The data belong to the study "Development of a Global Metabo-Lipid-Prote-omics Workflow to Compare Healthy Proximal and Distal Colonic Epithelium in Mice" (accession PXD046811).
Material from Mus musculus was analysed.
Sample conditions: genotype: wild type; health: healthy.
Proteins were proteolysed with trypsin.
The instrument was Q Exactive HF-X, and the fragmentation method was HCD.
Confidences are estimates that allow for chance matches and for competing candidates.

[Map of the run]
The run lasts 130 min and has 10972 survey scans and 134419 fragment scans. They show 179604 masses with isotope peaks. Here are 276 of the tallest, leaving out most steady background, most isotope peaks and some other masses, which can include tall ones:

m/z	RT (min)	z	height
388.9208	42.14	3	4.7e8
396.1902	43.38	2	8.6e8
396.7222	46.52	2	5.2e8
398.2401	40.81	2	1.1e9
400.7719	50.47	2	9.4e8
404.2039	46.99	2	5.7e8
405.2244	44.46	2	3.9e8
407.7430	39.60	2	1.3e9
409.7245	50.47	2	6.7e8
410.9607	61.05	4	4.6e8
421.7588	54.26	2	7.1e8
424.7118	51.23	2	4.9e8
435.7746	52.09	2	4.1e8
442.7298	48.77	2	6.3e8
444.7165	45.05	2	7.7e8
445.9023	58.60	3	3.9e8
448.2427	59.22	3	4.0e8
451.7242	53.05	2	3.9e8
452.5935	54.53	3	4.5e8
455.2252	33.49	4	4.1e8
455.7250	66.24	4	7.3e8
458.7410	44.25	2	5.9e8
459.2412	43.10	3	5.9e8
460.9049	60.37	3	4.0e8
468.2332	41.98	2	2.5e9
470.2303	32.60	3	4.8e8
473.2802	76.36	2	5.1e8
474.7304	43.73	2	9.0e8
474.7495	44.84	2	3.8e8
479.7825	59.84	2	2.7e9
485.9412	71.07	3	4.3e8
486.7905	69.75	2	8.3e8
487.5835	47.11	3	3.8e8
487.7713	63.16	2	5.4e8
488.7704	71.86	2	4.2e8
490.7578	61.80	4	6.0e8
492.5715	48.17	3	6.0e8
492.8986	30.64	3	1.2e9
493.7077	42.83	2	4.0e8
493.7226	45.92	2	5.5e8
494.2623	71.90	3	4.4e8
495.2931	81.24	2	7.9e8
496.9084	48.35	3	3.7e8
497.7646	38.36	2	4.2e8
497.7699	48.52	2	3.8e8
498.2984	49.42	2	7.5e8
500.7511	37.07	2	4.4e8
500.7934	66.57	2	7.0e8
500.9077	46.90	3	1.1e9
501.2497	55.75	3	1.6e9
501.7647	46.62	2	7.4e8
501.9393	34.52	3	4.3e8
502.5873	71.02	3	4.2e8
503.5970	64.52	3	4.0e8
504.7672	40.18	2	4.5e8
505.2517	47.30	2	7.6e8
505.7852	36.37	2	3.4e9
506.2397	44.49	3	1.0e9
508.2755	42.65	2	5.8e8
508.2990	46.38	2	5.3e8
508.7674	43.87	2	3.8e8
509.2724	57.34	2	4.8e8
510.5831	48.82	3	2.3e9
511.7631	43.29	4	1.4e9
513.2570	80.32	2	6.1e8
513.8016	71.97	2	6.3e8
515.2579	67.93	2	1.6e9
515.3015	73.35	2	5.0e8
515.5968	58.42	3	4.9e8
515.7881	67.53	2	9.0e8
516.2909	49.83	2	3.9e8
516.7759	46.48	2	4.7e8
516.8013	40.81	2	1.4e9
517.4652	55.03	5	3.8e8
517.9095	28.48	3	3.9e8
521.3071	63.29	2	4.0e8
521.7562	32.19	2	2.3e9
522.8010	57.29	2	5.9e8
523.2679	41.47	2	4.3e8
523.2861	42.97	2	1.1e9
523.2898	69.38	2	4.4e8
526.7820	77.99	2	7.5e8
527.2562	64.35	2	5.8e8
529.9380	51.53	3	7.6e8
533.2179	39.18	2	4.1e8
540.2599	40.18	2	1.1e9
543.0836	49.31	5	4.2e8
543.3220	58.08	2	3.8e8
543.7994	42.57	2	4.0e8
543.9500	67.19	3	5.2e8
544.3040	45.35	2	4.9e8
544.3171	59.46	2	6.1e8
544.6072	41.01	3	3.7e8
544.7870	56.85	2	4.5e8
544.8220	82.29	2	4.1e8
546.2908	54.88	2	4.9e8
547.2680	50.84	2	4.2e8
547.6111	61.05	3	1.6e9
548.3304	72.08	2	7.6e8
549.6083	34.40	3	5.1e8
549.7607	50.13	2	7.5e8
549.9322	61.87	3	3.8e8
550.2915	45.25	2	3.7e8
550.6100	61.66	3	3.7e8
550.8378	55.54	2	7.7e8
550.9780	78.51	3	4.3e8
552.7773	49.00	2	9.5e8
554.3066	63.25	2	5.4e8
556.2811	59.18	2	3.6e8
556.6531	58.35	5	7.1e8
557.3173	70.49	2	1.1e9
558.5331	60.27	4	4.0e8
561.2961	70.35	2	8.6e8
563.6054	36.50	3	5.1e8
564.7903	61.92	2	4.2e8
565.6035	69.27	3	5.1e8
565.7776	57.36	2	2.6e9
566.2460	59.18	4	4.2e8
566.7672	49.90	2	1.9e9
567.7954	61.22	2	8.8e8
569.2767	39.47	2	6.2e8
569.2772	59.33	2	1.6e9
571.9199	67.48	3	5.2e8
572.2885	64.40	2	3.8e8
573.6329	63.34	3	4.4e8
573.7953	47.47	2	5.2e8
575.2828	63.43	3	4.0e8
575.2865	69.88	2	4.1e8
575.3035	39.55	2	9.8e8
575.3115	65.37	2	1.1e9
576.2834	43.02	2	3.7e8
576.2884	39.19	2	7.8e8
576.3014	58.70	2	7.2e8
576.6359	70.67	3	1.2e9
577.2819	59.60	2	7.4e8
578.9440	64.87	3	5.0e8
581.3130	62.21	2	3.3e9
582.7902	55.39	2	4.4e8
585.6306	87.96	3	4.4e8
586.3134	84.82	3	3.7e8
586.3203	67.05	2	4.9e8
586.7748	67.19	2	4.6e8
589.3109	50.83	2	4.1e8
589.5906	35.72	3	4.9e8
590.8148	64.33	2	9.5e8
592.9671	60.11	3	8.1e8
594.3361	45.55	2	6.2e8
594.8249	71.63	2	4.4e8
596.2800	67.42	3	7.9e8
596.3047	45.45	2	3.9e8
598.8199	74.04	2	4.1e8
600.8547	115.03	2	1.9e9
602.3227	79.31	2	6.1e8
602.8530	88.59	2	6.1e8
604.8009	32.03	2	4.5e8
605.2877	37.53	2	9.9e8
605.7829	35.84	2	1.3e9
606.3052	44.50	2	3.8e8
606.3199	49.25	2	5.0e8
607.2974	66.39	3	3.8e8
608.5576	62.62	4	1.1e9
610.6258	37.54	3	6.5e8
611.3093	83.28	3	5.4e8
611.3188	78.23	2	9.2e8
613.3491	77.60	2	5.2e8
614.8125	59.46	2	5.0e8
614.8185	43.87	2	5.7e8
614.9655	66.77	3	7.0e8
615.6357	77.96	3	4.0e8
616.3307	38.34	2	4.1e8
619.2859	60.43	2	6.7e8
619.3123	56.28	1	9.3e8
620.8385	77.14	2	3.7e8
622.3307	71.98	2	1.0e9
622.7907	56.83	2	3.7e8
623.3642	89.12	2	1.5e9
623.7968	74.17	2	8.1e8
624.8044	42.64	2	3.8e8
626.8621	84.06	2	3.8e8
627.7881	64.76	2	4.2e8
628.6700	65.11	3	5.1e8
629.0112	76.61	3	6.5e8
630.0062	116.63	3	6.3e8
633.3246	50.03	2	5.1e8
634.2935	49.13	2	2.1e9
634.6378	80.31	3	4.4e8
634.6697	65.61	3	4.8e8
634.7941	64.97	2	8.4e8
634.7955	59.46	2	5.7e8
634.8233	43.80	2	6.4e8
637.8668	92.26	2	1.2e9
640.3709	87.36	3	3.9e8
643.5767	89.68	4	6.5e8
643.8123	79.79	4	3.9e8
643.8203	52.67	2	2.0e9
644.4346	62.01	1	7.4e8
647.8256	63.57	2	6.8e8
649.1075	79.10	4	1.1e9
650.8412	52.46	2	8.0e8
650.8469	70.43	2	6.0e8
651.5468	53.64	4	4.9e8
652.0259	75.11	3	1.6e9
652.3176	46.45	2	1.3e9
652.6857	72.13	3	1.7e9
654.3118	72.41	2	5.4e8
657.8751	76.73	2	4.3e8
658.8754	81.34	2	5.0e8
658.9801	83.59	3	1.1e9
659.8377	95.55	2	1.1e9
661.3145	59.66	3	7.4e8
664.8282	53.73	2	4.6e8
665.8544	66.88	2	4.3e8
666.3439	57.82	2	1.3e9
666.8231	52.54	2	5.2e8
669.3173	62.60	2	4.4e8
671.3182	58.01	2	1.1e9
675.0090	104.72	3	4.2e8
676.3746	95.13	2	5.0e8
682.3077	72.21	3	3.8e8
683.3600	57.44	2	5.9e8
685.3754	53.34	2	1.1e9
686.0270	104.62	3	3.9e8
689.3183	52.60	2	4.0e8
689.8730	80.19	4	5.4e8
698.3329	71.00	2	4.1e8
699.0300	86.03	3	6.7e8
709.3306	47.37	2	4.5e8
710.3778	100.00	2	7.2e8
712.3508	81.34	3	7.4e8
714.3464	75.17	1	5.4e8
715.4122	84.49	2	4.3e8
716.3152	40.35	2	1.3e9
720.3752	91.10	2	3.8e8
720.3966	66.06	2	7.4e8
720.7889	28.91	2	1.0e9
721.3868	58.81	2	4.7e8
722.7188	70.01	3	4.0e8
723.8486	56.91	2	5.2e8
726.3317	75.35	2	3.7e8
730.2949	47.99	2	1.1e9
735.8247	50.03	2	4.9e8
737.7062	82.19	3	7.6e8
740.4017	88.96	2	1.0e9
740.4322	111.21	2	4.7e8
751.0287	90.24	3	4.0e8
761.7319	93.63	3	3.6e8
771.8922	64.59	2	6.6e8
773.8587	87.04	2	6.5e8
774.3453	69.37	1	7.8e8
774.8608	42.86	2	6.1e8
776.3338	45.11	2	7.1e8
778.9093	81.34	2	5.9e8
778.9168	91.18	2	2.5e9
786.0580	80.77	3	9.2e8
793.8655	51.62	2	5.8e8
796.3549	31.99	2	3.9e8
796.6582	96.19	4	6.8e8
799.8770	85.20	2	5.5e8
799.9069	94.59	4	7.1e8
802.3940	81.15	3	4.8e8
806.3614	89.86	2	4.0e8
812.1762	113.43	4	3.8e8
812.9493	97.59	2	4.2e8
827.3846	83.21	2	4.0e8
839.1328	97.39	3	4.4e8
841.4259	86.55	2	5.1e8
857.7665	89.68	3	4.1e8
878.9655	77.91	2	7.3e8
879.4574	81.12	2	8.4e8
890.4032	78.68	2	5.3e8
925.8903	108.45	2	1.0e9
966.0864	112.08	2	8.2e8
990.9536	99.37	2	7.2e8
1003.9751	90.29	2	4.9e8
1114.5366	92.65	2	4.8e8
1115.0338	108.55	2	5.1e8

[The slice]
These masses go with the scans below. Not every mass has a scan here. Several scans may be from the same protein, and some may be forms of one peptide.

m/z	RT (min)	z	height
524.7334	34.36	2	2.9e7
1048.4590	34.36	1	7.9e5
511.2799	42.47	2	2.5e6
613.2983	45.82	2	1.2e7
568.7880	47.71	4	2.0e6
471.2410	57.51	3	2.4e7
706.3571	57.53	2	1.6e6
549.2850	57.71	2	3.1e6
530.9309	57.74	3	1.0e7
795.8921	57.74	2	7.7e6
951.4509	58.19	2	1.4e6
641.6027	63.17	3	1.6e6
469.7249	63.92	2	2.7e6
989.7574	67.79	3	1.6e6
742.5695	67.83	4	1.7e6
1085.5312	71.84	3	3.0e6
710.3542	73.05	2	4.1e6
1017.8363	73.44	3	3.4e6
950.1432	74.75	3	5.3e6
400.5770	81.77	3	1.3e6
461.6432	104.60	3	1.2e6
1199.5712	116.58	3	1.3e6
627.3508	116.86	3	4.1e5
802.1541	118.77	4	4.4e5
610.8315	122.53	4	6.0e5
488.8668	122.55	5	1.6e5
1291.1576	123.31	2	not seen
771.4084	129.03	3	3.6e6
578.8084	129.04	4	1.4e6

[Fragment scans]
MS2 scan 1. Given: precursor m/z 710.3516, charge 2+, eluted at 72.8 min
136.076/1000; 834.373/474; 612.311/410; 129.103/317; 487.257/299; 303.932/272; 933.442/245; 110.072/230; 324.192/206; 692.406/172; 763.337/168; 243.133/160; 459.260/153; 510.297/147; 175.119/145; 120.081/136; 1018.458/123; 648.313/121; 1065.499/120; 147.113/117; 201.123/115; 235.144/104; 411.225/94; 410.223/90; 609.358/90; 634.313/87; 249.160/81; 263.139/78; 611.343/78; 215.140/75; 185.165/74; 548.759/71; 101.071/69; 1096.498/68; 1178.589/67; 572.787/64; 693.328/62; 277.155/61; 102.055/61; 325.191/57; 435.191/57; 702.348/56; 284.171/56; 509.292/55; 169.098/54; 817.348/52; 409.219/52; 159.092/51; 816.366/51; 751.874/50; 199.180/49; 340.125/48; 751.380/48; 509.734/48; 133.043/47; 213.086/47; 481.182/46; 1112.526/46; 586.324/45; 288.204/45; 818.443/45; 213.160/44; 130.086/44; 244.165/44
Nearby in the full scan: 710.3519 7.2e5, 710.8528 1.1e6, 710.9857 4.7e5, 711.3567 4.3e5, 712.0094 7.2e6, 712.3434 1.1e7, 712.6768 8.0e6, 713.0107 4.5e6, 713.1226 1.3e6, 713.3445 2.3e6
Annotated peaks: 101.071 [Q immonium]; 110.072 [H immonium]; 129.103 [y1-H2O]; 130.086 [y1-NH3]; 136.076 [Y immonium]; 147.113 [y1]; 185.165 [internal VL-CO]; 213.160 [internal VL]; 235.144 [internal YV-CO]; 249.160 [internal LY-CO]; 263.139 [internal YV]; 277.155 [internal LY]; 284.171 [y2]; 324.192 [b3]; 459.260 [a4]; 487.257 [b4]; 548.759 [y9²⁺]; 586.324 [b5]; 648.313 [y5]; 763.337 [y6]; 816.366 [y7-H2O]; 817.348 [y7-NH3]; 834.373 [y7]; 933.442 [y8]; 1096.498 [y9]
Likeliest peptide: [Gln->pyro-Glu]-QVLYVADSYNHK - almost certain

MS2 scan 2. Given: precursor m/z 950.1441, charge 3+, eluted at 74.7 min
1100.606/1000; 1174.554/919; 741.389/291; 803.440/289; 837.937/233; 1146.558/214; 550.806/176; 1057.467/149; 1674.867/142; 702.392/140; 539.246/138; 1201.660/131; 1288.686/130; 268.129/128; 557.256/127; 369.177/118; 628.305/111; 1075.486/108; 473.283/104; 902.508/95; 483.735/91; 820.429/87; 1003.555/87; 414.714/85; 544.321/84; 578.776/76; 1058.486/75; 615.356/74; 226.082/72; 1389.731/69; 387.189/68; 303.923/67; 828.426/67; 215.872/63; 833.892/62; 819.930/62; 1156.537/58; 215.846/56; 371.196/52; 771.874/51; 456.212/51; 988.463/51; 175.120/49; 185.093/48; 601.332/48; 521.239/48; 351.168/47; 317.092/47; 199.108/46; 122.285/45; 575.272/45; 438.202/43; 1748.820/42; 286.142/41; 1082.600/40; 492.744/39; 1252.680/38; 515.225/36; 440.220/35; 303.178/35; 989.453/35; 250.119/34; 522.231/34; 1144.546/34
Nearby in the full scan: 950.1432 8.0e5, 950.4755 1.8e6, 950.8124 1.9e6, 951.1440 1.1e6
Annotated peaks: 175.120 [y1]; 185.093 [internal PS]; 199.108 [internal TP]; 268.129 [internal PST-H2O]; 286.142 [internal PST]; 303.178 [y2]; 371.196 [b6²⁺]; 387.189 [internal PSTT]; 414.714 [b7²⁺]; 473.283 [y4]; 515.225 [b4]; 544.321 [y5]; 550.806 [y11²⁺]; 575.272 [internal PSTTST]; 578.776 [b10-H2O²⁺]; 601.332 [y12²⁺]; 615.356 [y6]; 628.305 [b5]; 702.392 [y7]; 741.389 [b6]; 771.874 [b14-H2O²⁺]; 803.440 [y8]; 828.426 [b7]; 837.937 [y17²⁺]; 902.508 [y9]; 988.463 [b8]; 1003.555 [y10]; 1057.467 [b9-H2O]; 1075.486 [b9]; 1082.600 [y11-H2O]; 1100.606 [y11]; 1144.546 [b22-NH3²⁺]; 1146.558 [a10]; 1156.537 [b10-H2O]; 1174.554 [b10]; 1201.660 [y12]; 1288.686 [y13]; 1389.731 [y14]; 1674.867 [y17]; 1748.820 [b16]
Likeliest peptide: RQDDLISC[Carbamidomethyl]SVPSTTSTPTVTSAAGLQR - almost certain

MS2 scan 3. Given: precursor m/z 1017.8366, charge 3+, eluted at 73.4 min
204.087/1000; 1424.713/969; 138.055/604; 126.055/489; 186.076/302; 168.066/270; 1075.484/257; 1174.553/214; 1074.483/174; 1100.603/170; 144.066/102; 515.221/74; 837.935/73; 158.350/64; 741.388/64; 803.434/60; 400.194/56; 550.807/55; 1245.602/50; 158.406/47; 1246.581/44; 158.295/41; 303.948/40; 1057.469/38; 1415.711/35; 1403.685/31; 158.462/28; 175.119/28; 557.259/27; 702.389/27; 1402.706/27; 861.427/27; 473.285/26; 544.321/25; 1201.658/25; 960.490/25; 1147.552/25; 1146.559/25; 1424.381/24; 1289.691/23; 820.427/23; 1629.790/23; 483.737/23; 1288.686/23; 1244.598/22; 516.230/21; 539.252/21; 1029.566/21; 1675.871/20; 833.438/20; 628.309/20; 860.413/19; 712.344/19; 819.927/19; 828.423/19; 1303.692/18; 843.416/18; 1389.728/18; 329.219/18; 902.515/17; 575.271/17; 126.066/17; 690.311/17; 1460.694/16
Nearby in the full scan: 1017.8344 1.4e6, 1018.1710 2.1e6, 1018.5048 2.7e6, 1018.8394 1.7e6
Annotated peaks: 138.055 [ox HexNAc fragment]; 144.066 [ox HexNAc fragment]; 168.066 [ox HexNAc-2H2O]; 175.119 [y1]; 186.076 [ox HexNAc-H2O]; 204.087 [ox HexNAc]; 400.194 [b3]; 473.285 [y4]; 515.221 [b4]; 544.321 [y5]; 550.807 [y11²⁺]; 575.271 [internal PSTTST]; 628.309 [b5]; 702.389 [y7]; 741.388 [b6]; 803.434 [y8]; 828.423 [b7]; 837.935 [y17²⁺]; 902.515 [y9]; 1057.469 [b9-H2O]; 1075.484 [b9]; 1100.603 [y11]; 1146.559 [a10]; 1147.552 [a10 iso1]; 1174.553 [b10]; 1201.658 [y12]; 1288.686 [y13]; 1289.691 [y13 iso1]; 1389.728 [y14]; 1424.713 [Y0²⁺]
Likeliest peptide: RQDDLISC[Carbamidomethyl]SVPSTTSTPTVTSAAGLQR plus O-linked sugar of composition HexNAc1 (+203.079 Da), site not determined - highly likely

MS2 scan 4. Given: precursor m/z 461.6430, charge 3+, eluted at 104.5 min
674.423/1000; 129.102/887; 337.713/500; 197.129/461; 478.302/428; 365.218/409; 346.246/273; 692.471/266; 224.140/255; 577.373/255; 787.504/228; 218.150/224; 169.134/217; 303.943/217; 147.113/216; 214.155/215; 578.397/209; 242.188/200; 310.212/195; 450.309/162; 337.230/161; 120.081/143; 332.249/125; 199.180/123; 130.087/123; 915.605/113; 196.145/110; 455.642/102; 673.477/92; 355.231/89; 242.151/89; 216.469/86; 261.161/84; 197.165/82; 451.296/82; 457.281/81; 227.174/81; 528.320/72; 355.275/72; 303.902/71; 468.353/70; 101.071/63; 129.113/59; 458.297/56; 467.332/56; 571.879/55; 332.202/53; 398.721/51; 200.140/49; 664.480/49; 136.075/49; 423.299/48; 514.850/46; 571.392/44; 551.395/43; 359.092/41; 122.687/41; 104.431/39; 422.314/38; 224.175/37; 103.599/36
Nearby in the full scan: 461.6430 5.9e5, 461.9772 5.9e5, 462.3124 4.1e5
Annotated peaks: 101.071 [a1]; 120.081 [F immonium]; 129.102 [y1-H2O]; 130.087 [y1-NH3]; 147.113 [y1]; 169.134 [internal PV-CO]; 197.129 [internal PV]; 199.180 [internal LI-CO]; 200.140 [y2-H2O]; 214.155 [a2]; 218.150 [y2]; 224.140 [b2-H2O]; 227.174 [internal LI]; 242.151 [b2]; 242.188 [internal LK]; 261.161 [internal IF]; 310.212 [internal LPV]; 337.713 [y6²⁺]; 346.246 [b6-H2O²⁺]; 355.231 [b3]; 365.218 [y3]; 423.299 [internal LPVI]; 450.309 [b4-H2O]; 451.296 [b4-NH3]; 455.642 [precursor-H2O³⁺]; 457.281 [internal PVIF]; 458.297 [y8²⁺]; 468.353 [internal LILK]; 478.302 [y4]; 514.850 [y9²⁺]; 528.320 [internal PVIFA]; 571.392 [y10²⁺]; 577.373 [y5]; 578.397 [b5-H2O]; 674.423 [y6]; 692.471 [b6-NH3]; 787.504 [y7]; 915.605 [y8]
Likeliest peptide: QLILKLPVIFAK - almost certain

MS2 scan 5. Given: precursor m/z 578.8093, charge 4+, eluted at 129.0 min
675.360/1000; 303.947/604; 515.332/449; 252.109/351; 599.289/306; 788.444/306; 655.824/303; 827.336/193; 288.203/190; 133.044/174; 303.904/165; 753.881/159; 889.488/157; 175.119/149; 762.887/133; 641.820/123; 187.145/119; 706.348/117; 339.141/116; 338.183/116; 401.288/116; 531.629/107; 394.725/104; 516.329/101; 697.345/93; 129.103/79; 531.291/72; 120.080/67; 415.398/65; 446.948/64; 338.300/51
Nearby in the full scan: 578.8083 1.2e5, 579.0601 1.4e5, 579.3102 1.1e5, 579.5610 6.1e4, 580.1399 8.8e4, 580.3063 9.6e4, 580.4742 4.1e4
Annotated peaks: 120.080 [F immonium]; 133.044 [C(cam) immonium]; 175.119 [y1]; 252.109 [b2]; 288.203 [y2]; 338.183 [y5²⁺]; 339.141 [b3]; 394.725 [y6²⁺]; 401.288 [y3]; 515.332 [y4]; 599.289 [b10²⁺]; 655.824 [b11²⁺]; 675.360 [y5]; 753.881 [b13-H2O²⁺]; 762.887 [b13²⁺]; 788.444 [y6]; 827.336 [b7]; 889.488 [y7]
Likeliest peptide: NHSPDEFKELILTLC[Carbamidomethyl]NLIR - almost certain

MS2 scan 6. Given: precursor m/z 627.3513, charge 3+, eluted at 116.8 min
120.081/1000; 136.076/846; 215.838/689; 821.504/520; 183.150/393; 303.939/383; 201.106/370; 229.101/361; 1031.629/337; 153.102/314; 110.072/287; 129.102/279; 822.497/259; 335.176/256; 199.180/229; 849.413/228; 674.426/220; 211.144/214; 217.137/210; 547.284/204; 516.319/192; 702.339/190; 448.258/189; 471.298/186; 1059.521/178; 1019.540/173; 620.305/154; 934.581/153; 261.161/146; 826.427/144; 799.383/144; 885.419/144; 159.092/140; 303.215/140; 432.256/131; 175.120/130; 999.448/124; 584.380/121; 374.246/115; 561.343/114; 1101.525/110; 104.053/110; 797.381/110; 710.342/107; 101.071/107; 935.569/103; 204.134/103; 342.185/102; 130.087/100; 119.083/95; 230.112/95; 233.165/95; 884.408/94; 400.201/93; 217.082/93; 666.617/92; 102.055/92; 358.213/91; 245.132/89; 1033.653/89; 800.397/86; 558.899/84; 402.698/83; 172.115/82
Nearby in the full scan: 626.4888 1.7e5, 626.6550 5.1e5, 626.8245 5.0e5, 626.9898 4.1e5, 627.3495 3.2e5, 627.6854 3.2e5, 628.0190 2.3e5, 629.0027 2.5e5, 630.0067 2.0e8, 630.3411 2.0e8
Annotated peaks: 101.071 [Q immonium]; 104.053 [M immonium]; 120.081 [F immonium]; 129.102 [y1-H2O]; 130.087 [y1-NH3]; 204.134 [y2]; 230.112 [b2]; 335.176 [y3]; 358.213 [b3]; 374.246 [internal LFL]; 448.258 [y4]; 471.298 [internal PLFL]; 516.319 [y9²⁺]; 561.343 [y5]; 584.380 [internal PLFLI]; 674.426 [y6]; 702.339 [b6]; 821.504 [y7]; 849.413 [b7]; 934.581 [y8]; 1031.629 [y9]
Likeliest peptide: TQKTDQFPLFLIIMGK - almost certain

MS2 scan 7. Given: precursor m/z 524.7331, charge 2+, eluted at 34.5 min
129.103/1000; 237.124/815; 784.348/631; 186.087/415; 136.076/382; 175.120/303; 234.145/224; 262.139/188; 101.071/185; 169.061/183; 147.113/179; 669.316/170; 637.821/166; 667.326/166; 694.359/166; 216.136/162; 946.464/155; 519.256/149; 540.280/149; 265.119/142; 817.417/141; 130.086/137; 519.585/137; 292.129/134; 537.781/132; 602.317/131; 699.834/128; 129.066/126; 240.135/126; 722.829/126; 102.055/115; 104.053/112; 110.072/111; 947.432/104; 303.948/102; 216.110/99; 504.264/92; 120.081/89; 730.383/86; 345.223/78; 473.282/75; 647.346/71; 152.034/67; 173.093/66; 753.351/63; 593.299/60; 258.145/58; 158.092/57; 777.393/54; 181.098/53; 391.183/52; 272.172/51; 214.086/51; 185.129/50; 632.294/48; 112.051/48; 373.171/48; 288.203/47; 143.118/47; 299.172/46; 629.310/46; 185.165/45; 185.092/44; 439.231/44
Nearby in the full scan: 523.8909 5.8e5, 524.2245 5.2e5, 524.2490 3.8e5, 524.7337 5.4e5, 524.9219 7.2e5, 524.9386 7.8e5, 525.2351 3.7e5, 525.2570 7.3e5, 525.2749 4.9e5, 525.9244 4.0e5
Annotated peaks: 102.055 [E immonium]; 136.076 [Y immonium]; 158.092 [y1-NH3]; 175.120 [y1]; 237.124 [a2]; 265.119 [b2]; 439.231 [y3]; 540.280 [y4]; 669.316 [y5]; 784.348 [y6]
Likeliest peptide: TYDETYTR - almost certain
Probably co-isolated: GQLAEKESQEQGLR, charge 3, m/z 524.94; its peaks: 186.087 [b2]; 288.203 [y2]; 299.172 [b3]; 345.223 [y3]; 473.282 [y4]; 730.383 [y6]; 817.417 [y7]; 946.464 [y8]

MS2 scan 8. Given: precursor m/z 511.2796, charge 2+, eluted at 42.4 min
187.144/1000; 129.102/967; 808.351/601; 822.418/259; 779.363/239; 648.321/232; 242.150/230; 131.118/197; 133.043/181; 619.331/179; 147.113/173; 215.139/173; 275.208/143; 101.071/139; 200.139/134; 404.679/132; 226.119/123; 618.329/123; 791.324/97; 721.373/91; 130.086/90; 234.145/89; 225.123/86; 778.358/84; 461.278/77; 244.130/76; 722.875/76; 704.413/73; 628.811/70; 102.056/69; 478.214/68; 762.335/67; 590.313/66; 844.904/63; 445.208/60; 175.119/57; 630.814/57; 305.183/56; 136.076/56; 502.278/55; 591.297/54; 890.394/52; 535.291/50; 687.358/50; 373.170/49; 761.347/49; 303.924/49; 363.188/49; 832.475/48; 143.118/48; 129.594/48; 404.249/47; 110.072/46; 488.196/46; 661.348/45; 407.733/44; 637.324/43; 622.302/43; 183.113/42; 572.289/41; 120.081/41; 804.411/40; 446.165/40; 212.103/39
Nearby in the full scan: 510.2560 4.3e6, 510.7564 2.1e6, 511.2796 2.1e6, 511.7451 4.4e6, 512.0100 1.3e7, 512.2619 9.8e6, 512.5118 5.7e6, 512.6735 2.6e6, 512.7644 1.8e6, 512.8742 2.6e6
Annotated peaks: 129.102 [y1-H2O]; 130.086 [y1-NH3]; 147.113 [y1]; 183.113 [b2-NH3]; 200.139 [b2]; 305.183 [y3]; 404.249 [y4]; 502.278 [precursor-H2O²⁺]; 535.291 [y5]; 721.373 [y6]; 804.411 [y7-H2O]; 822.418 [y7]
Likeliest peptide: AKTWMVGTK - highly likely
Probably co-isolated: TLC[Carbamidomethyl]GLDESK, charge 2, m/z 511.75; its peaks: 215.139 [b2]; 234.145 [y2]; 363.188 [y3]; 478.214 [y4]; 591.297 [y5]; 648.321 [y6]; 808.351 [y7]

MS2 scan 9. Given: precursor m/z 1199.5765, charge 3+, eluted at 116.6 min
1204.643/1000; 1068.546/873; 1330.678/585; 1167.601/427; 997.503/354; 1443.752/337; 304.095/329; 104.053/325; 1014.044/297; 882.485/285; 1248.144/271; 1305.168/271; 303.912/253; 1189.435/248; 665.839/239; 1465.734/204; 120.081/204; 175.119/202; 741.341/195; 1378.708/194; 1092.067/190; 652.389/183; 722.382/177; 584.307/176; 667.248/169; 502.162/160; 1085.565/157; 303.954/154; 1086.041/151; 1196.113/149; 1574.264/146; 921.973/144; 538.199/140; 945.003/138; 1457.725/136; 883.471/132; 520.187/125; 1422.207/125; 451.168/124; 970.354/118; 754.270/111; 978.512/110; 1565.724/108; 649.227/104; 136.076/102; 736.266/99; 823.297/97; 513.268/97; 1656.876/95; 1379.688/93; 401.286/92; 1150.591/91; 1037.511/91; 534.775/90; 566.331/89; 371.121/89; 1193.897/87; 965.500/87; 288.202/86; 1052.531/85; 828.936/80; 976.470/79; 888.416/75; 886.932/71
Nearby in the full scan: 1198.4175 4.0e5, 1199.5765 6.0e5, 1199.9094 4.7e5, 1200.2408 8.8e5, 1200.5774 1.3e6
Annotated peaks: 104.053 [M immonium]; 120.081 [F immonium]; 136.076 [Y immonium]; 175.119 [y1]; 288.202 [y2]; 304.095 [b3]; 401.286 [y3]; 451.168 [b4]; 520.187 [b5-H2O]; 534.775 [y9²⁺]; 538.199 [b5]; 566.331 [internal PQGVAI]; 584.307 [y10²⁺]; 649.227 [b6-H2O]; 652.389 [y5]; 665.839 [y11²⁺]; 667.248 [b6]; 722.382 [y12²⁺]; 736.266 [b7-H2O]; 754.270 [b7]; 823.297 [b8-H2O]; 828.936 [y14²⁺]; 882.485 [y7]; 921.973 [y16²⁺]; 970.354 [b9-H2O]; 978.512 [y17²⁺]; 997.503 [y8]; 1014.044 [y18²⁺]; 1068.546 [y9]; 1092.067 [y20²⁺]; 1150.591 [y10-NH3]; 1167.601 [y10]; 1189.435 [b11]; 1193.897 [precursor-NH3³⁺]; 1196.113 [y22-NH3²⁺]; 1204.643 [y22²⁺]; 1248.144 [y23²⁺]; 1305.168 [y24²⁺]; 1330.678 [y11]; 1378.708 [y25²⁺]; 1422.207 [y26²⁺]; 1443.752 [y12]; 1465.734 [y27²⁺]; 1656.876 [y14]
Likeliest peptide: DGMFSESSFNSPQGVAIADNVIYVADTENHLIR - almost certain

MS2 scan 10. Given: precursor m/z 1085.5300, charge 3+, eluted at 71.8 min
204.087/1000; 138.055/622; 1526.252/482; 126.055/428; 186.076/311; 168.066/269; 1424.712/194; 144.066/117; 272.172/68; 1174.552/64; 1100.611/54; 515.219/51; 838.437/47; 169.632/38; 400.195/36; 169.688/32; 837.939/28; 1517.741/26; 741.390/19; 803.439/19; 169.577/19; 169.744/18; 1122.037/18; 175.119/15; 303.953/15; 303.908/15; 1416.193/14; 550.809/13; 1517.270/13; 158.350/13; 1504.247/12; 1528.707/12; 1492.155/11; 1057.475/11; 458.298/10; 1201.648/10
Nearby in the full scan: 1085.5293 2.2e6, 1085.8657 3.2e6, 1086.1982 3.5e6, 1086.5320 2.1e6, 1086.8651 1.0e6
Annotated peaks: none
Likeliest peptide: not identified

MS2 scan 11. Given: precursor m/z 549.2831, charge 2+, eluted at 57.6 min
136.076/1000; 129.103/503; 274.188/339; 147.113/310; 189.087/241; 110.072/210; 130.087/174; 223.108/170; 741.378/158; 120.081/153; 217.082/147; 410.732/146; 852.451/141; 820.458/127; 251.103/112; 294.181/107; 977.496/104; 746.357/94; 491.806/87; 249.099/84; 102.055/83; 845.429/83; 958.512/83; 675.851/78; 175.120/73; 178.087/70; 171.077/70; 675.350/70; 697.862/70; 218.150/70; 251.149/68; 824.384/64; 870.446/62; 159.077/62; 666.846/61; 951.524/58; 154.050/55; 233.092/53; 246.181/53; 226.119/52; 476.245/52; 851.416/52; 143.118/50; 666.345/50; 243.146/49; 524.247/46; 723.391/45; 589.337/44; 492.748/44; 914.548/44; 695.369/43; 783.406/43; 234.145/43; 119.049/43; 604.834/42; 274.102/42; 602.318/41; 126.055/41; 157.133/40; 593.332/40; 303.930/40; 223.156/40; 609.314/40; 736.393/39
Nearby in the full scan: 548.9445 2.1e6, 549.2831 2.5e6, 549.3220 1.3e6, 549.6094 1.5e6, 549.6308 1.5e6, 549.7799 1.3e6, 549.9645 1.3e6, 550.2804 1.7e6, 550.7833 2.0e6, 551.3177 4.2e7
Annotated peaks: 110.072 [H immonium]; 175.120 [y1]; 274.188 [y2]; 476.245 [y4]; 492.748 [y9²⁺]; 589.337 [y5]; 783.406 [y7]; 824.384 [b8]; 870.446 [y8]
Likeliest peptide: LNSGHISDVR - more likely than not

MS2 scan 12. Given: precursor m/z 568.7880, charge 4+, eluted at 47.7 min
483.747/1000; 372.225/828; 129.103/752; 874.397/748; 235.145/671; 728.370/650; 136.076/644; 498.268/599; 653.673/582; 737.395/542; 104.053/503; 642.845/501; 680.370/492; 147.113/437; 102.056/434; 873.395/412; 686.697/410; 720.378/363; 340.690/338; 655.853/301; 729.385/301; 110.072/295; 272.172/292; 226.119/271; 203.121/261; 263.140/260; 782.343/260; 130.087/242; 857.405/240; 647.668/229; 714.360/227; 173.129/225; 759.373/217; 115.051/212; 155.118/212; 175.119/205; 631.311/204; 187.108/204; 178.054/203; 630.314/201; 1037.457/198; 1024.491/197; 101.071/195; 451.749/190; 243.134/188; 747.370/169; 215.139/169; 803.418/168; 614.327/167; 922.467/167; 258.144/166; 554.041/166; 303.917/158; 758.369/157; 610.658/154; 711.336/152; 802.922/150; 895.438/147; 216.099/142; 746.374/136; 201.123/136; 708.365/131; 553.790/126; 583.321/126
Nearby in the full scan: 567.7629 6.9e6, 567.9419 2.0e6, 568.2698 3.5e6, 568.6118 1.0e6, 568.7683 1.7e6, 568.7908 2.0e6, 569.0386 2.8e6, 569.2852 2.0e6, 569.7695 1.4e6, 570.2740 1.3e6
Annotated peaks: 101.071 [Q immonium]; 102.056 [E immonium]; 104.053 [M immonium]; 129.103 [y1-H2O]; 130.087 [y1-NH3]; 147.113 [y1]; 226.119 [b2-H2O]; 258.144 [y2-NH3]; 372.225 [b3]; 614.327 [y5]; 642.845 [b12²⁺]; 708.365 [b13²⁺]; 728.370 [y6]; 857.405 [y7]
Likeliest peptide: DKKSPLIESTANMENNQPQK - highly likely

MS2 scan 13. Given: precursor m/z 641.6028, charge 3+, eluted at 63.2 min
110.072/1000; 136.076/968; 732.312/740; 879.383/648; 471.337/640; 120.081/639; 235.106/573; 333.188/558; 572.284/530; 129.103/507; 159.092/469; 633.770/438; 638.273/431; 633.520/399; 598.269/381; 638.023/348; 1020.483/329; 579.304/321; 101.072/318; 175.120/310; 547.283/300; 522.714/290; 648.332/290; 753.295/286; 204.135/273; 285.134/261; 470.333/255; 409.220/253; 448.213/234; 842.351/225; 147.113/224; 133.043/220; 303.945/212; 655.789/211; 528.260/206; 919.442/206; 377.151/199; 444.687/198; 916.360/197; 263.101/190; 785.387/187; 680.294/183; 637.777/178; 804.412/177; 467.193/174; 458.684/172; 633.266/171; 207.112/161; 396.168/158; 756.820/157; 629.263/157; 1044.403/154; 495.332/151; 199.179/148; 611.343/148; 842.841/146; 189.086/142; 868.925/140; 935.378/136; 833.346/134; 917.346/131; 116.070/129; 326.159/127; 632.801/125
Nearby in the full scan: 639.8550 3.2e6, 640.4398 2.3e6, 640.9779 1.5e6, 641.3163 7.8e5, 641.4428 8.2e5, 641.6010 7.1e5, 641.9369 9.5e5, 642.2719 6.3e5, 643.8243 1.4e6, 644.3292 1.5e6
Annotated peaks: 101.072 [Q immonium]; 110.072 [H immonium]; 120.081 [F immonium]; 133.043 [C(cam) immonium]; 136.076 [Y immonium]; 175.120 [y1]; 207.112 [a2]; 235.106 [b2]; 377.151 [b6²⁺]; 409.220 [y3]; 458.684 [b7²⁺]; 522.714 [b8²⁺]; 572.284 [y4]; 638.273 [b5]; 732.312 [y5]; 753.295 [b6]; 879.383 [y6]; 916.360 [b7]; 1044.403 [b8]
Likeliest peptide: YAHHEDYQFC[Carbamidomethyl]YSFR - almost certain

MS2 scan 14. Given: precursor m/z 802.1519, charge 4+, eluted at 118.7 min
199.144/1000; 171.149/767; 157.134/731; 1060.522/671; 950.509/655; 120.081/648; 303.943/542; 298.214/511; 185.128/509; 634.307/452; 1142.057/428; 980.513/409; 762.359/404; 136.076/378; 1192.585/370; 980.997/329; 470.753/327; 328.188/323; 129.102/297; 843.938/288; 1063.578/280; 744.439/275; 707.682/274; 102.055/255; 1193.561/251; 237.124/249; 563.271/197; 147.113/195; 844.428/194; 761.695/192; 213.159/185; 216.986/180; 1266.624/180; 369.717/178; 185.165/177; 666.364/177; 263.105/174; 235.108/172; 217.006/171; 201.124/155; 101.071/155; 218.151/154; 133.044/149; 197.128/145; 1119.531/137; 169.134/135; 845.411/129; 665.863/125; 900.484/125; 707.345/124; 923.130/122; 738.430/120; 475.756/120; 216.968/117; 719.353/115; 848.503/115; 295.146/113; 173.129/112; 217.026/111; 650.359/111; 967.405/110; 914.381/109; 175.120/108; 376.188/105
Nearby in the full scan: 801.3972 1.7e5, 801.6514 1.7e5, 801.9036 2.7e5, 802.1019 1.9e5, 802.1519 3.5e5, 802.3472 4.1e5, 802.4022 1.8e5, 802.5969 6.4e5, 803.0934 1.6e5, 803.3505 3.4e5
Annotated peaks: 102.055 [E immonium]; 120.081 [F immonium]; 133.044 [C(cam) immonium]; 136.076 [Y immonium]; 157.134 [internal AL-CO]; 171.149 [a2]; 175.120 [y1]; 185.128 [internal AL]; 185.165 [internal VL-CO]; 199.144 [b2]; 213.159 [internal VL]; 235.108 [internal DF-CO]; 263.105 [internal DF]; 295.146 [internal FF]; 298.214 [b3]; 328.188 [internal VLD]; 369.717 [y6²⁺]; 376.188 [internal LDF]; 475.756 [y8²⁺]; 650.359 [y11²⁺]; 707.345 [y17³⁺]; 707.682 [y17³⁺ iso1]; 738.430 [y6]; 761.695 [y18³⁺]; 843.938 [y14²⁺]; 900.484 [y15²⁺]; 950.509 [y8]; 980.513 [y16²⁺]; 1060.522 [y17²⁺]; 1063.578 [y9]; 1142.057 [y18²⁺]; 1192.585 [y19²⁺]
Likeliest peptide: VVVLDFFTYC[Carbamidomethyl]C[Carbamidomethyl]INC[Carbamidomethyl]IHVLPDLHALER isolated at M+2 - almost certain

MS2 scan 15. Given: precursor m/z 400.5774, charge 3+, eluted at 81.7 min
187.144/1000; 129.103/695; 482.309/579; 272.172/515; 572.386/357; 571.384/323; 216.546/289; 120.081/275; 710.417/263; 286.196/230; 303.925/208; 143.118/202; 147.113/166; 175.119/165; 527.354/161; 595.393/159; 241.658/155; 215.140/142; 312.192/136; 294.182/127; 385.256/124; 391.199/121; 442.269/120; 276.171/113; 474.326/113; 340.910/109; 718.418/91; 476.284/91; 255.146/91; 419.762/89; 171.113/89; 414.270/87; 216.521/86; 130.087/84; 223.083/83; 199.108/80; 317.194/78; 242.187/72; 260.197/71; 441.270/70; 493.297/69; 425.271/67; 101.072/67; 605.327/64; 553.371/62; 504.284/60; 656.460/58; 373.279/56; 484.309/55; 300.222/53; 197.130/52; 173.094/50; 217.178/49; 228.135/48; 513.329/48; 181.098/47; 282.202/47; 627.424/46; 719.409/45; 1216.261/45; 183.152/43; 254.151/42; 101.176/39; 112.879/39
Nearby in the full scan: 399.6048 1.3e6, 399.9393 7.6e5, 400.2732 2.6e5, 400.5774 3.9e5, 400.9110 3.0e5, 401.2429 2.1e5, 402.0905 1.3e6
Annotated peaks: 120.081 [F immonium]; 175.119 [y1]; 187.144 [a2]; 197.130 [b2-H2O]; 215.140 [b2]; 241.658 [y4²⁺]; 255.146 [y2-NH3]; 272.172 [y2]; 276.171 [internal FK]; 385.256 [y3]; 391.199 [internal FKD]; 419.762 [y7²⁺]; 482.309 [y4]; 493.297 [y8²⁺]; 504.284 [internal IFKD]; 595.393 [y5]; 605.327 [b5]; 710.417 [y6]; 718.418 [b6]
Likeliest peptide: TIFKDLPLPR - almost certain
Probably co-isolated: LKITAVPTLLK, charge 3, m/z 399.60; its peaks: 147.113 [y1]; 242.187 [b2]; 260.197 [y2]; 373.279 [y3]; 474.326 [y4]; 527.354 [b5]; 571.384 [y5]

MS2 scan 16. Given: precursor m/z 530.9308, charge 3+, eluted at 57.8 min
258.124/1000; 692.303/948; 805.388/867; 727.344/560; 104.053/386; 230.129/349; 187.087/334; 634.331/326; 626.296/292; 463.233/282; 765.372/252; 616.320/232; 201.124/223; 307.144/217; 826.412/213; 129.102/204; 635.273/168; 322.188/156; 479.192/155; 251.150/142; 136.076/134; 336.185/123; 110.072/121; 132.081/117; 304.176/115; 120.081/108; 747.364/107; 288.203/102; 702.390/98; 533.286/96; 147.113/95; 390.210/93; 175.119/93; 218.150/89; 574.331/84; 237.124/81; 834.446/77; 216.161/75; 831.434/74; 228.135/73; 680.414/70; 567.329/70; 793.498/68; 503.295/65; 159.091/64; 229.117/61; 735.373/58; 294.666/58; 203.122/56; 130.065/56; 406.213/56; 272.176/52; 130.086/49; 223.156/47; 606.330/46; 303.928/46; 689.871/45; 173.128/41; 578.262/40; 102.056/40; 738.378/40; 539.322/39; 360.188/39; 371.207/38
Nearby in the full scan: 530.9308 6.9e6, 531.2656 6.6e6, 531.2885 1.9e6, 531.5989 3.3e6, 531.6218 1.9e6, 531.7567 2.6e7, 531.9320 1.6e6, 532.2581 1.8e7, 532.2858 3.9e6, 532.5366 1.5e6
Annotated peaks: 104.053 [M immonium]; 110.072 [H immonium]; 129.102 [y1-H2O]; 130.086 [y1-NH3]; 136.076 [Y immonium]; 147.113 [y1]; 201.124 [y2-NH3]; 218.150 [y2]; 223.156 [a2]; 251.150 [b2]; 304.176 [b3-H2O]; 322.188 [b3]; 406.213 [y4]; 463.233 [y5]; 533.286 [b6]; 578.262 [y12-NH3²⁺]; 616.320 [b7-H2O]; 626.296 [y6]; 634.331 [b7]; 727.344 [y7]; 747.364 [b8-H2O]; 765.372 [b8]; 826.412 [y8]
Likeliest peptide: HLAPGGTMVTYGGMAK - almost certain
Probably co-isolated: AWIGGVGDC[Carbamidomethyl]K, charge 2, m/z 531.76; its peaks: 258.124 [b2]; 307.144 [y2]; 371.207 [b3]; 479.192 [y4]; 692.303 [y7]; 805.388 [y8]

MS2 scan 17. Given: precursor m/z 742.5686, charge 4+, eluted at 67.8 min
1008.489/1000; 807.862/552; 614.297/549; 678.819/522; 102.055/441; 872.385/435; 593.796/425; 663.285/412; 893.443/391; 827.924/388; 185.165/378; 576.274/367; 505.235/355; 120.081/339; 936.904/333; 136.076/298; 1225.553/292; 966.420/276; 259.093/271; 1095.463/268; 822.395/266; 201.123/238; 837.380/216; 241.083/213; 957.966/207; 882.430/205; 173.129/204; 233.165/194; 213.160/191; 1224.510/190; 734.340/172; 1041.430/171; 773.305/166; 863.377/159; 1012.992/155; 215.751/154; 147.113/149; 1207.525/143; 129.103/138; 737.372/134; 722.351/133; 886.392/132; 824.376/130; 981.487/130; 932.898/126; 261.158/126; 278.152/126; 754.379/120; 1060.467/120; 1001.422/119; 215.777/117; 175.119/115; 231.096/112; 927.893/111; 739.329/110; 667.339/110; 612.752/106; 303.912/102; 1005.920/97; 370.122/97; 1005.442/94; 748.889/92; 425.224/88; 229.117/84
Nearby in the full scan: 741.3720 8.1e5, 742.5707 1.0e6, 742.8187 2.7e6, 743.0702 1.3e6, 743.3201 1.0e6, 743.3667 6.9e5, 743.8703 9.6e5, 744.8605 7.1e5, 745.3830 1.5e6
Annotated peaks: 102.055 [E immonium]; 120.081 [F immonium]; 136.076 [Y immonium]; 175.119 [y1]; 201.123 [a2]; 229.117 [b2]; 231.096 [internal EE-CO]; 241.083 [internal EE-H2O]; 259.093 [internal EE]; 505.235 [y5]; 576.274 [y6]; 612.752 [b10²⁺]; 614.297 [y11²⁺]; 678.819 [y12²⁺]; 722.351 [b6]; 734.340 [y13-H2O²⁺]; 739.329 [y7]; 807.862 [y14²⁺]; 837.380 [b7]; 863.377 [y15-H2O²⁺]; 872.385 [y15²⁺]; 886.392 [y8]; 927.893 [y16-H2O²⁺]; 936.904 [y16²⁺]; 966.420 [b8]; 1001.422 [y17²⁺]; 1041.430 [b17²⁺]; 1095.463 [b9]; 1224.510 [b10]
Likeliest peptide: DLIHDQDEEEEEEEGQRFYAGGSER - almost certain

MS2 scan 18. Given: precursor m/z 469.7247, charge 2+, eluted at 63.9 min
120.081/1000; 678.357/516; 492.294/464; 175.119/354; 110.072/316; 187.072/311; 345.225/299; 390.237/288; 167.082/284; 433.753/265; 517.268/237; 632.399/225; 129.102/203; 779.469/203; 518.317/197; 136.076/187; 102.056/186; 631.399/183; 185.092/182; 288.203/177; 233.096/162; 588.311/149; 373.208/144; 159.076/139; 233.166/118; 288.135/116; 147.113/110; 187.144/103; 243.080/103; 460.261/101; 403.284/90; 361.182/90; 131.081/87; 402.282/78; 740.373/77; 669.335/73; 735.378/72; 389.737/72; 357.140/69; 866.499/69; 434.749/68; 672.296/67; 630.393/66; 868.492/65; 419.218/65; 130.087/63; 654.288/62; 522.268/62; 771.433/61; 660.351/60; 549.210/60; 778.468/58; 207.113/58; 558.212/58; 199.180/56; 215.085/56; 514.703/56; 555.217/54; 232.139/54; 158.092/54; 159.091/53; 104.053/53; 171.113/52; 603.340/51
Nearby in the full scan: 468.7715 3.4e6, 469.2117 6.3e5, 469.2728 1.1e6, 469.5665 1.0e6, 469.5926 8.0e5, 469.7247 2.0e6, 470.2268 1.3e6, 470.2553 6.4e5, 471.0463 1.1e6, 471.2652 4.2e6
Annotated peaks: 102.056 [a1]; 104.053 [M immonium]; 120.081 [F immonium]; 158.092 [y1-NH3]; 175.119 [y1]; 233.096 [a2]; 243.080 [b2-H2O]; 288.203 [y2]; 345.225 [y3]; 492.294 [y4]; 660.351 [y6-H2O]; 678.357 [y6]
Likeliest peptide: EMGEFGLR - almost certain

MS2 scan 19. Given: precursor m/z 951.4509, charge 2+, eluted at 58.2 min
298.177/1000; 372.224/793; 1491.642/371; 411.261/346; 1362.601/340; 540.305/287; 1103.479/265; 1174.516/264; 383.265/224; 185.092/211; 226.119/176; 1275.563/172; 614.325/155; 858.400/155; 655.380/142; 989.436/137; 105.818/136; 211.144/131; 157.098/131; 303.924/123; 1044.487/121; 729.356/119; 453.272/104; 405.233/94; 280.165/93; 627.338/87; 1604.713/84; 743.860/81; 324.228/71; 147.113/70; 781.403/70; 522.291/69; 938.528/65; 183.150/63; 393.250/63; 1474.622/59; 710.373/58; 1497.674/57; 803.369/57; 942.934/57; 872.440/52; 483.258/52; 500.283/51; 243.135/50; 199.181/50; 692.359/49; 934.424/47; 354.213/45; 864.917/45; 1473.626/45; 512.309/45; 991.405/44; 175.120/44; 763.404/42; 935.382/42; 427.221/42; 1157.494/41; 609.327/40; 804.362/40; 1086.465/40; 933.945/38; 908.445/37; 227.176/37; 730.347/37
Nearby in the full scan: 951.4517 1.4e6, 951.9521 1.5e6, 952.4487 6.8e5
Annotated peaks: 147.113 [y1]; 157.098 [a2]; 183.150 [internal PL-CO]; 185.092 [b2]; 199.181 [internal LI-CO]; 211.144 [internal PL]; 226.119 [internal QP]; 227.176 [internal LI]; 243.135 [internal IE]; 280.165 [b3-H2O]; 298.177 [b3]; 324.228 [internal PLI]; 354.213 [y3-H2O]; 372.224 [y3]; 383.265 [a4]; 393.250 [b4-H2O]; 411.261 [b4]; 453.272 [internal PLIE]; 483.258 [y4-NH3]; 500.283 [y4]; 512.309 [a5]; 522.291 [b5-H2O]; 540.305 [b5]; 609.327 [b6-H2O]; 614.325 [y5]; 627.338 [b6]; 710.373 [b7-H2O]; 729.356 [y6]; 781.403 [b8-H2O]; 858.400 [y7]; 942.934 [precursor-NH3²⁺]; 989.436 [y8]; 1103.479 [y9]; 1157.494 [y10-NH3]; 1174.516 [y10]; 1275.563 [y11]; 1362.601 [y12]; 1473.626 [y13-H2O]; 1474.622 [y13-NH3]; 1491.642 [y13]; 1604.713 [y14]
Likeliest peptide: SPLIESTANMEN[Deamidated]NQPQK - highly likely

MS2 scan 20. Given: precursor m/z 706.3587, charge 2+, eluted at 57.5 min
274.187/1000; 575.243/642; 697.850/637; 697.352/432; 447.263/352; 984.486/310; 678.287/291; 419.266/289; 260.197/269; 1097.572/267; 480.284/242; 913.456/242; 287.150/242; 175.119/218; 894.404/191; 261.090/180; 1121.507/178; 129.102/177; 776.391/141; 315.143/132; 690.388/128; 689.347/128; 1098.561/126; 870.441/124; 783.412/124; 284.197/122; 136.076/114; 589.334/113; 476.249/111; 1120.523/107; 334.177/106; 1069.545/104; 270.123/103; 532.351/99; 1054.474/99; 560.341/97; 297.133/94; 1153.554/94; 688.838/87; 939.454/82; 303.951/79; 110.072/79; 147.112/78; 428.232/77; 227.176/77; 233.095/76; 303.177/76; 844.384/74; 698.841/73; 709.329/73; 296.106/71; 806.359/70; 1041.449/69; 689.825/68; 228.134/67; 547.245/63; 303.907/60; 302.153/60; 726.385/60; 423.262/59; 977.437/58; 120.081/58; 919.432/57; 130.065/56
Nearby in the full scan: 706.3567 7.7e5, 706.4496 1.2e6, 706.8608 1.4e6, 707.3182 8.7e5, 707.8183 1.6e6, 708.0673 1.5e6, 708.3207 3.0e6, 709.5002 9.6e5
Annotated peaks: 110.072 [H immonium]; 175.119 [y1]; 228.134 [internal LN]; 274.187 [y2]; 287.150 [a2]; 297.133 [b2-H2O]; 315.143 [b2]; 428.232 [b3]; 476.249 [y4]; 589.334 [y5]; 697.352 [precursor-H2O²⁺]; 697.850 [precursor-NH3²⁺]; 726.385 [y6]; 783.412 [y7]; 806.359 [b7-NH3]; 870.441 [y8]; 919.432 [b8-NH3]; 984.486 [y9]; 1097.572 [y10]; 1120.523 [b10-H2O]; 1121.507 [b10-NH3]
Likeliest peptide: QWLNSGHISDVR - almost certain

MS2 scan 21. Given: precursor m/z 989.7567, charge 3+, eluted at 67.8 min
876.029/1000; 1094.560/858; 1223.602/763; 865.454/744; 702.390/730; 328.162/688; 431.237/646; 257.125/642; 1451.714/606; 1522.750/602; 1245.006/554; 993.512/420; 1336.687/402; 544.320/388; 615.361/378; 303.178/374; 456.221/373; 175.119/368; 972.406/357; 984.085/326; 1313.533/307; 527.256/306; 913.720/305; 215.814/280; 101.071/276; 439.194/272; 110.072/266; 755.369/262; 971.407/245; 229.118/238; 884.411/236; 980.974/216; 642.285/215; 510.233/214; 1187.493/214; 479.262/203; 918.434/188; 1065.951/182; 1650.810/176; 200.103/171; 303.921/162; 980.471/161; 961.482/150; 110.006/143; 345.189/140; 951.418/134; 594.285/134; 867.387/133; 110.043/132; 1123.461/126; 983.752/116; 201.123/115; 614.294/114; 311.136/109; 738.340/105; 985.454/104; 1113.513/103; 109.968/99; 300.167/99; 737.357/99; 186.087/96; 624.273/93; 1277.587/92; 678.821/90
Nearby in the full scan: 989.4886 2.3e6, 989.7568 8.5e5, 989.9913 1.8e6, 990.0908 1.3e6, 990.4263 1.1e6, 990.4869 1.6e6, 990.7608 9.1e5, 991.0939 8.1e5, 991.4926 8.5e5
The same neutral mass as scan 17, in a different charge state and at about the same time. Recurring here: that scan's b2, y1, y11²⁺ and y12²⁺.
Annotated peaks: 101.071 [Q immonium]; 110.072 [H immonium]; 175.119 [y1]; 201.123 [a2]; 229.118 [b2]; 479.262 [b4]; 594.285 [b5]; 614.294 [y11²⁺]; 678.821 [y12²⁺]; 876.029 [y22³⁺]; 913.720 [y23³⁺]; 951.418 [y24³⁺]; 983.752 [precursor-H2O³⁺]; 984.085 [precursor-NH3³⁺]; 1065.951 [y18²⁺]; 1123.461 [y19²⁺]; 1187.493 [y20²⁺]; 1245.006 [y21²⁺]; 1313.533 [y22²⁺]
Likeliest peptide: DLIHDQDEEEEEEEGQRFYAGGSER - highly likely

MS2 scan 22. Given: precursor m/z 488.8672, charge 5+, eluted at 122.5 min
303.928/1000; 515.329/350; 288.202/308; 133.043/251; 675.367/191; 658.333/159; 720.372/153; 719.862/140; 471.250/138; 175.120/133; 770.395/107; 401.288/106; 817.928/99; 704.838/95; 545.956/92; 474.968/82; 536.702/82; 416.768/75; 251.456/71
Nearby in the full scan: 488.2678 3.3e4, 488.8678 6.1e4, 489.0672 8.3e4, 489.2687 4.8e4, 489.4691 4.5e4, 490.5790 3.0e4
Relative to scan 5, the neutral mass is about 128.09 Da heavier. The peaks in common include scan 5's y1, y2, y3, y4 and y5. Moved by the same mass, divided by the ion's charge: scan 5's b11²⁺ to 719.862 (b12²⁺ here).
Annotated peaks: 133.043 [C(cam) immonium]; 175.120 [y1]; 288.202 [y2]; 401.288 [y3]; 515.329 [y4]; 658.333 [y5-NH3]; 675.367 [y5]; 719.862 [b12²⁺]; 817.928 [b14-H2O²⁺]
Likeliest peptide: KNHSPDEFKELILTLC[Carbamidomethyl]NLIR - highly likely

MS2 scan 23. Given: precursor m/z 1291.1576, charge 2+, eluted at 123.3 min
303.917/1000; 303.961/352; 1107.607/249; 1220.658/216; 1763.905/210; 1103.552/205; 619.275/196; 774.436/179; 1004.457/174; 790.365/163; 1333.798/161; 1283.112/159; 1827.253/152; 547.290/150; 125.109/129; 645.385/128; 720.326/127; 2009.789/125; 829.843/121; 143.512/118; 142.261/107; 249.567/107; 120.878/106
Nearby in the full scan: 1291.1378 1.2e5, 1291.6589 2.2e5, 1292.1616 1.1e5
Annotated peaks: 645.385 [y5]; 774.436 [y6]; 1004.457 [b10]; 1107.607 [y9]; 1333.798 [y11]; 1763.905 [y15]
Likeliest peptide: VGQTAFDVADEDILGYLEELQKK - highly likely

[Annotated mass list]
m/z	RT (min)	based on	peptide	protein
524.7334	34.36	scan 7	TYDETYTR	Ppp1r12a
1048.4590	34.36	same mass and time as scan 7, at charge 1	TYDETYTR	Ppp1r12a
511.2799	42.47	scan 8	AKTWMVGTK	Ehd2
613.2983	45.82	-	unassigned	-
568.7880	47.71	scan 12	DKKSPLIESTANMENNQPQK	Ppp1r12a
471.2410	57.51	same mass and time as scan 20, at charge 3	QWLNSGHISDVR	Ppp1r12a
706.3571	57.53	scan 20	QWLNSGHISDVR	Ppp1r12a
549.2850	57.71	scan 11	LNSGHISDVR (uncertain)	Ppp1r12a, if the peptide is right
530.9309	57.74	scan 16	HLAPGGTMVTYGGMAK	Mecr
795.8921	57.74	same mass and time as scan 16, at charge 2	HLAPGGTMVTYGGMAK	Mecr
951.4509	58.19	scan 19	SPLIESTANMEN[Deamidated]NQPQK	Ppp1r12a
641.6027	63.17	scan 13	YAHHEDYQFC[Carbamidomethyl]YSFR	Abhd6
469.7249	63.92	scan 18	EMGEFGLR	Aldh1a2
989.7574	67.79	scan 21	DLIHDQDEEEEEEEGQRFYAGGSER	Nsfl1c
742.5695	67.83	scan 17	DLIHDQDEEEEEEEGQRFYAGGSER	Nsfl1c
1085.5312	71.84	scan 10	unassigned	-
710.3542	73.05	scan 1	[Gln->pyro-Glu]-QVLYVADSYNHK	Nhlrc2
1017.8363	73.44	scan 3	RQDDLISC[Carbamidomethyl]SVPSTTSTPTVTSAAGLQR + O-linked sugar of composition HexNAc1 (+203.079 Da) (site open)	Ppp1r12a
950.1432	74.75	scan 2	RQDDLISC[Carbamidomethyl]SVPSTTSTPTVTSAAGLQR	Ppp1r12a
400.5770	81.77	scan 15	TIFKDLPLPR	Mecr
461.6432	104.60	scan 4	QLILKLPVIFAK	Ehd2
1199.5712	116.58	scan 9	DGMFSESSFNSPQGVAIADNVIYVADTENHLIR	Nhlrc2
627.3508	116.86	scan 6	TQKTDQFPLFLIIMGK	Faf1
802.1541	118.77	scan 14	VVVLDFFTYC[Carbamidomethyl]C[Carbamidomethyl]INC[Carbamidomethyl]IHVLPDLHALER isolated at M+2	Nhlrc2
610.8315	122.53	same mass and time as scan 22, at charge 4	KNHSPDEFKELILTLC[Carbamidomethyl]NLIR	Mecr
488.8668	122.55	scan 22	KNHSPDEFKELILTLC[Carbamidomethyl]NLIR	Mecr
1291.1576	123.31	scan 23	VGQTAFDVADEDILGYLEELQKK	Ppp1r12a
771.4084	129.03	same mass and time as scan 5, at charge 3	NHSPDEFKELILTLC[Carbamidomethyl]NLIR	Mecr
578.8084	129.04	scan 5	NHSPDEFKELILTLC[Carbamidomethyl]NLIR	Mecr

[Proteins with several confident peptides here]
- Scans 1, 9 and 14: 3 peptides of NHL repeat-containing protein 2 (Nhlrc2, Q8BZW8). These scans cover residues 80-105, 270-302 and 487-498 of its 725 residues.
- Scans 2, 3, 7, 12, 19, 20 and 23: 6 peptides of Protein phosphatase 1 regulatory subunit 12A (Ppp1r12a, Q9DBR7). These scans cover residues 183-194, 264-286, 296-315, 558-584 and 759-766 of its 1029 residues. Scan 11 may belong here too.
- Scans 4 and 8: 2 peptides of EH domain-containing protein 2 (Ehd2, Q8BH64). These scans cover residues 330-341 and 472-480 of its 543 residues.
- Scans 5, 15, 16 and 22: 4 peptides of Enoyl-[acyl-carrier-protein] reductase, mitochondrial (Mecr, Q9DCS3). These scans cover residues 249-258, 275-290 and 317-336 of its 373 residues.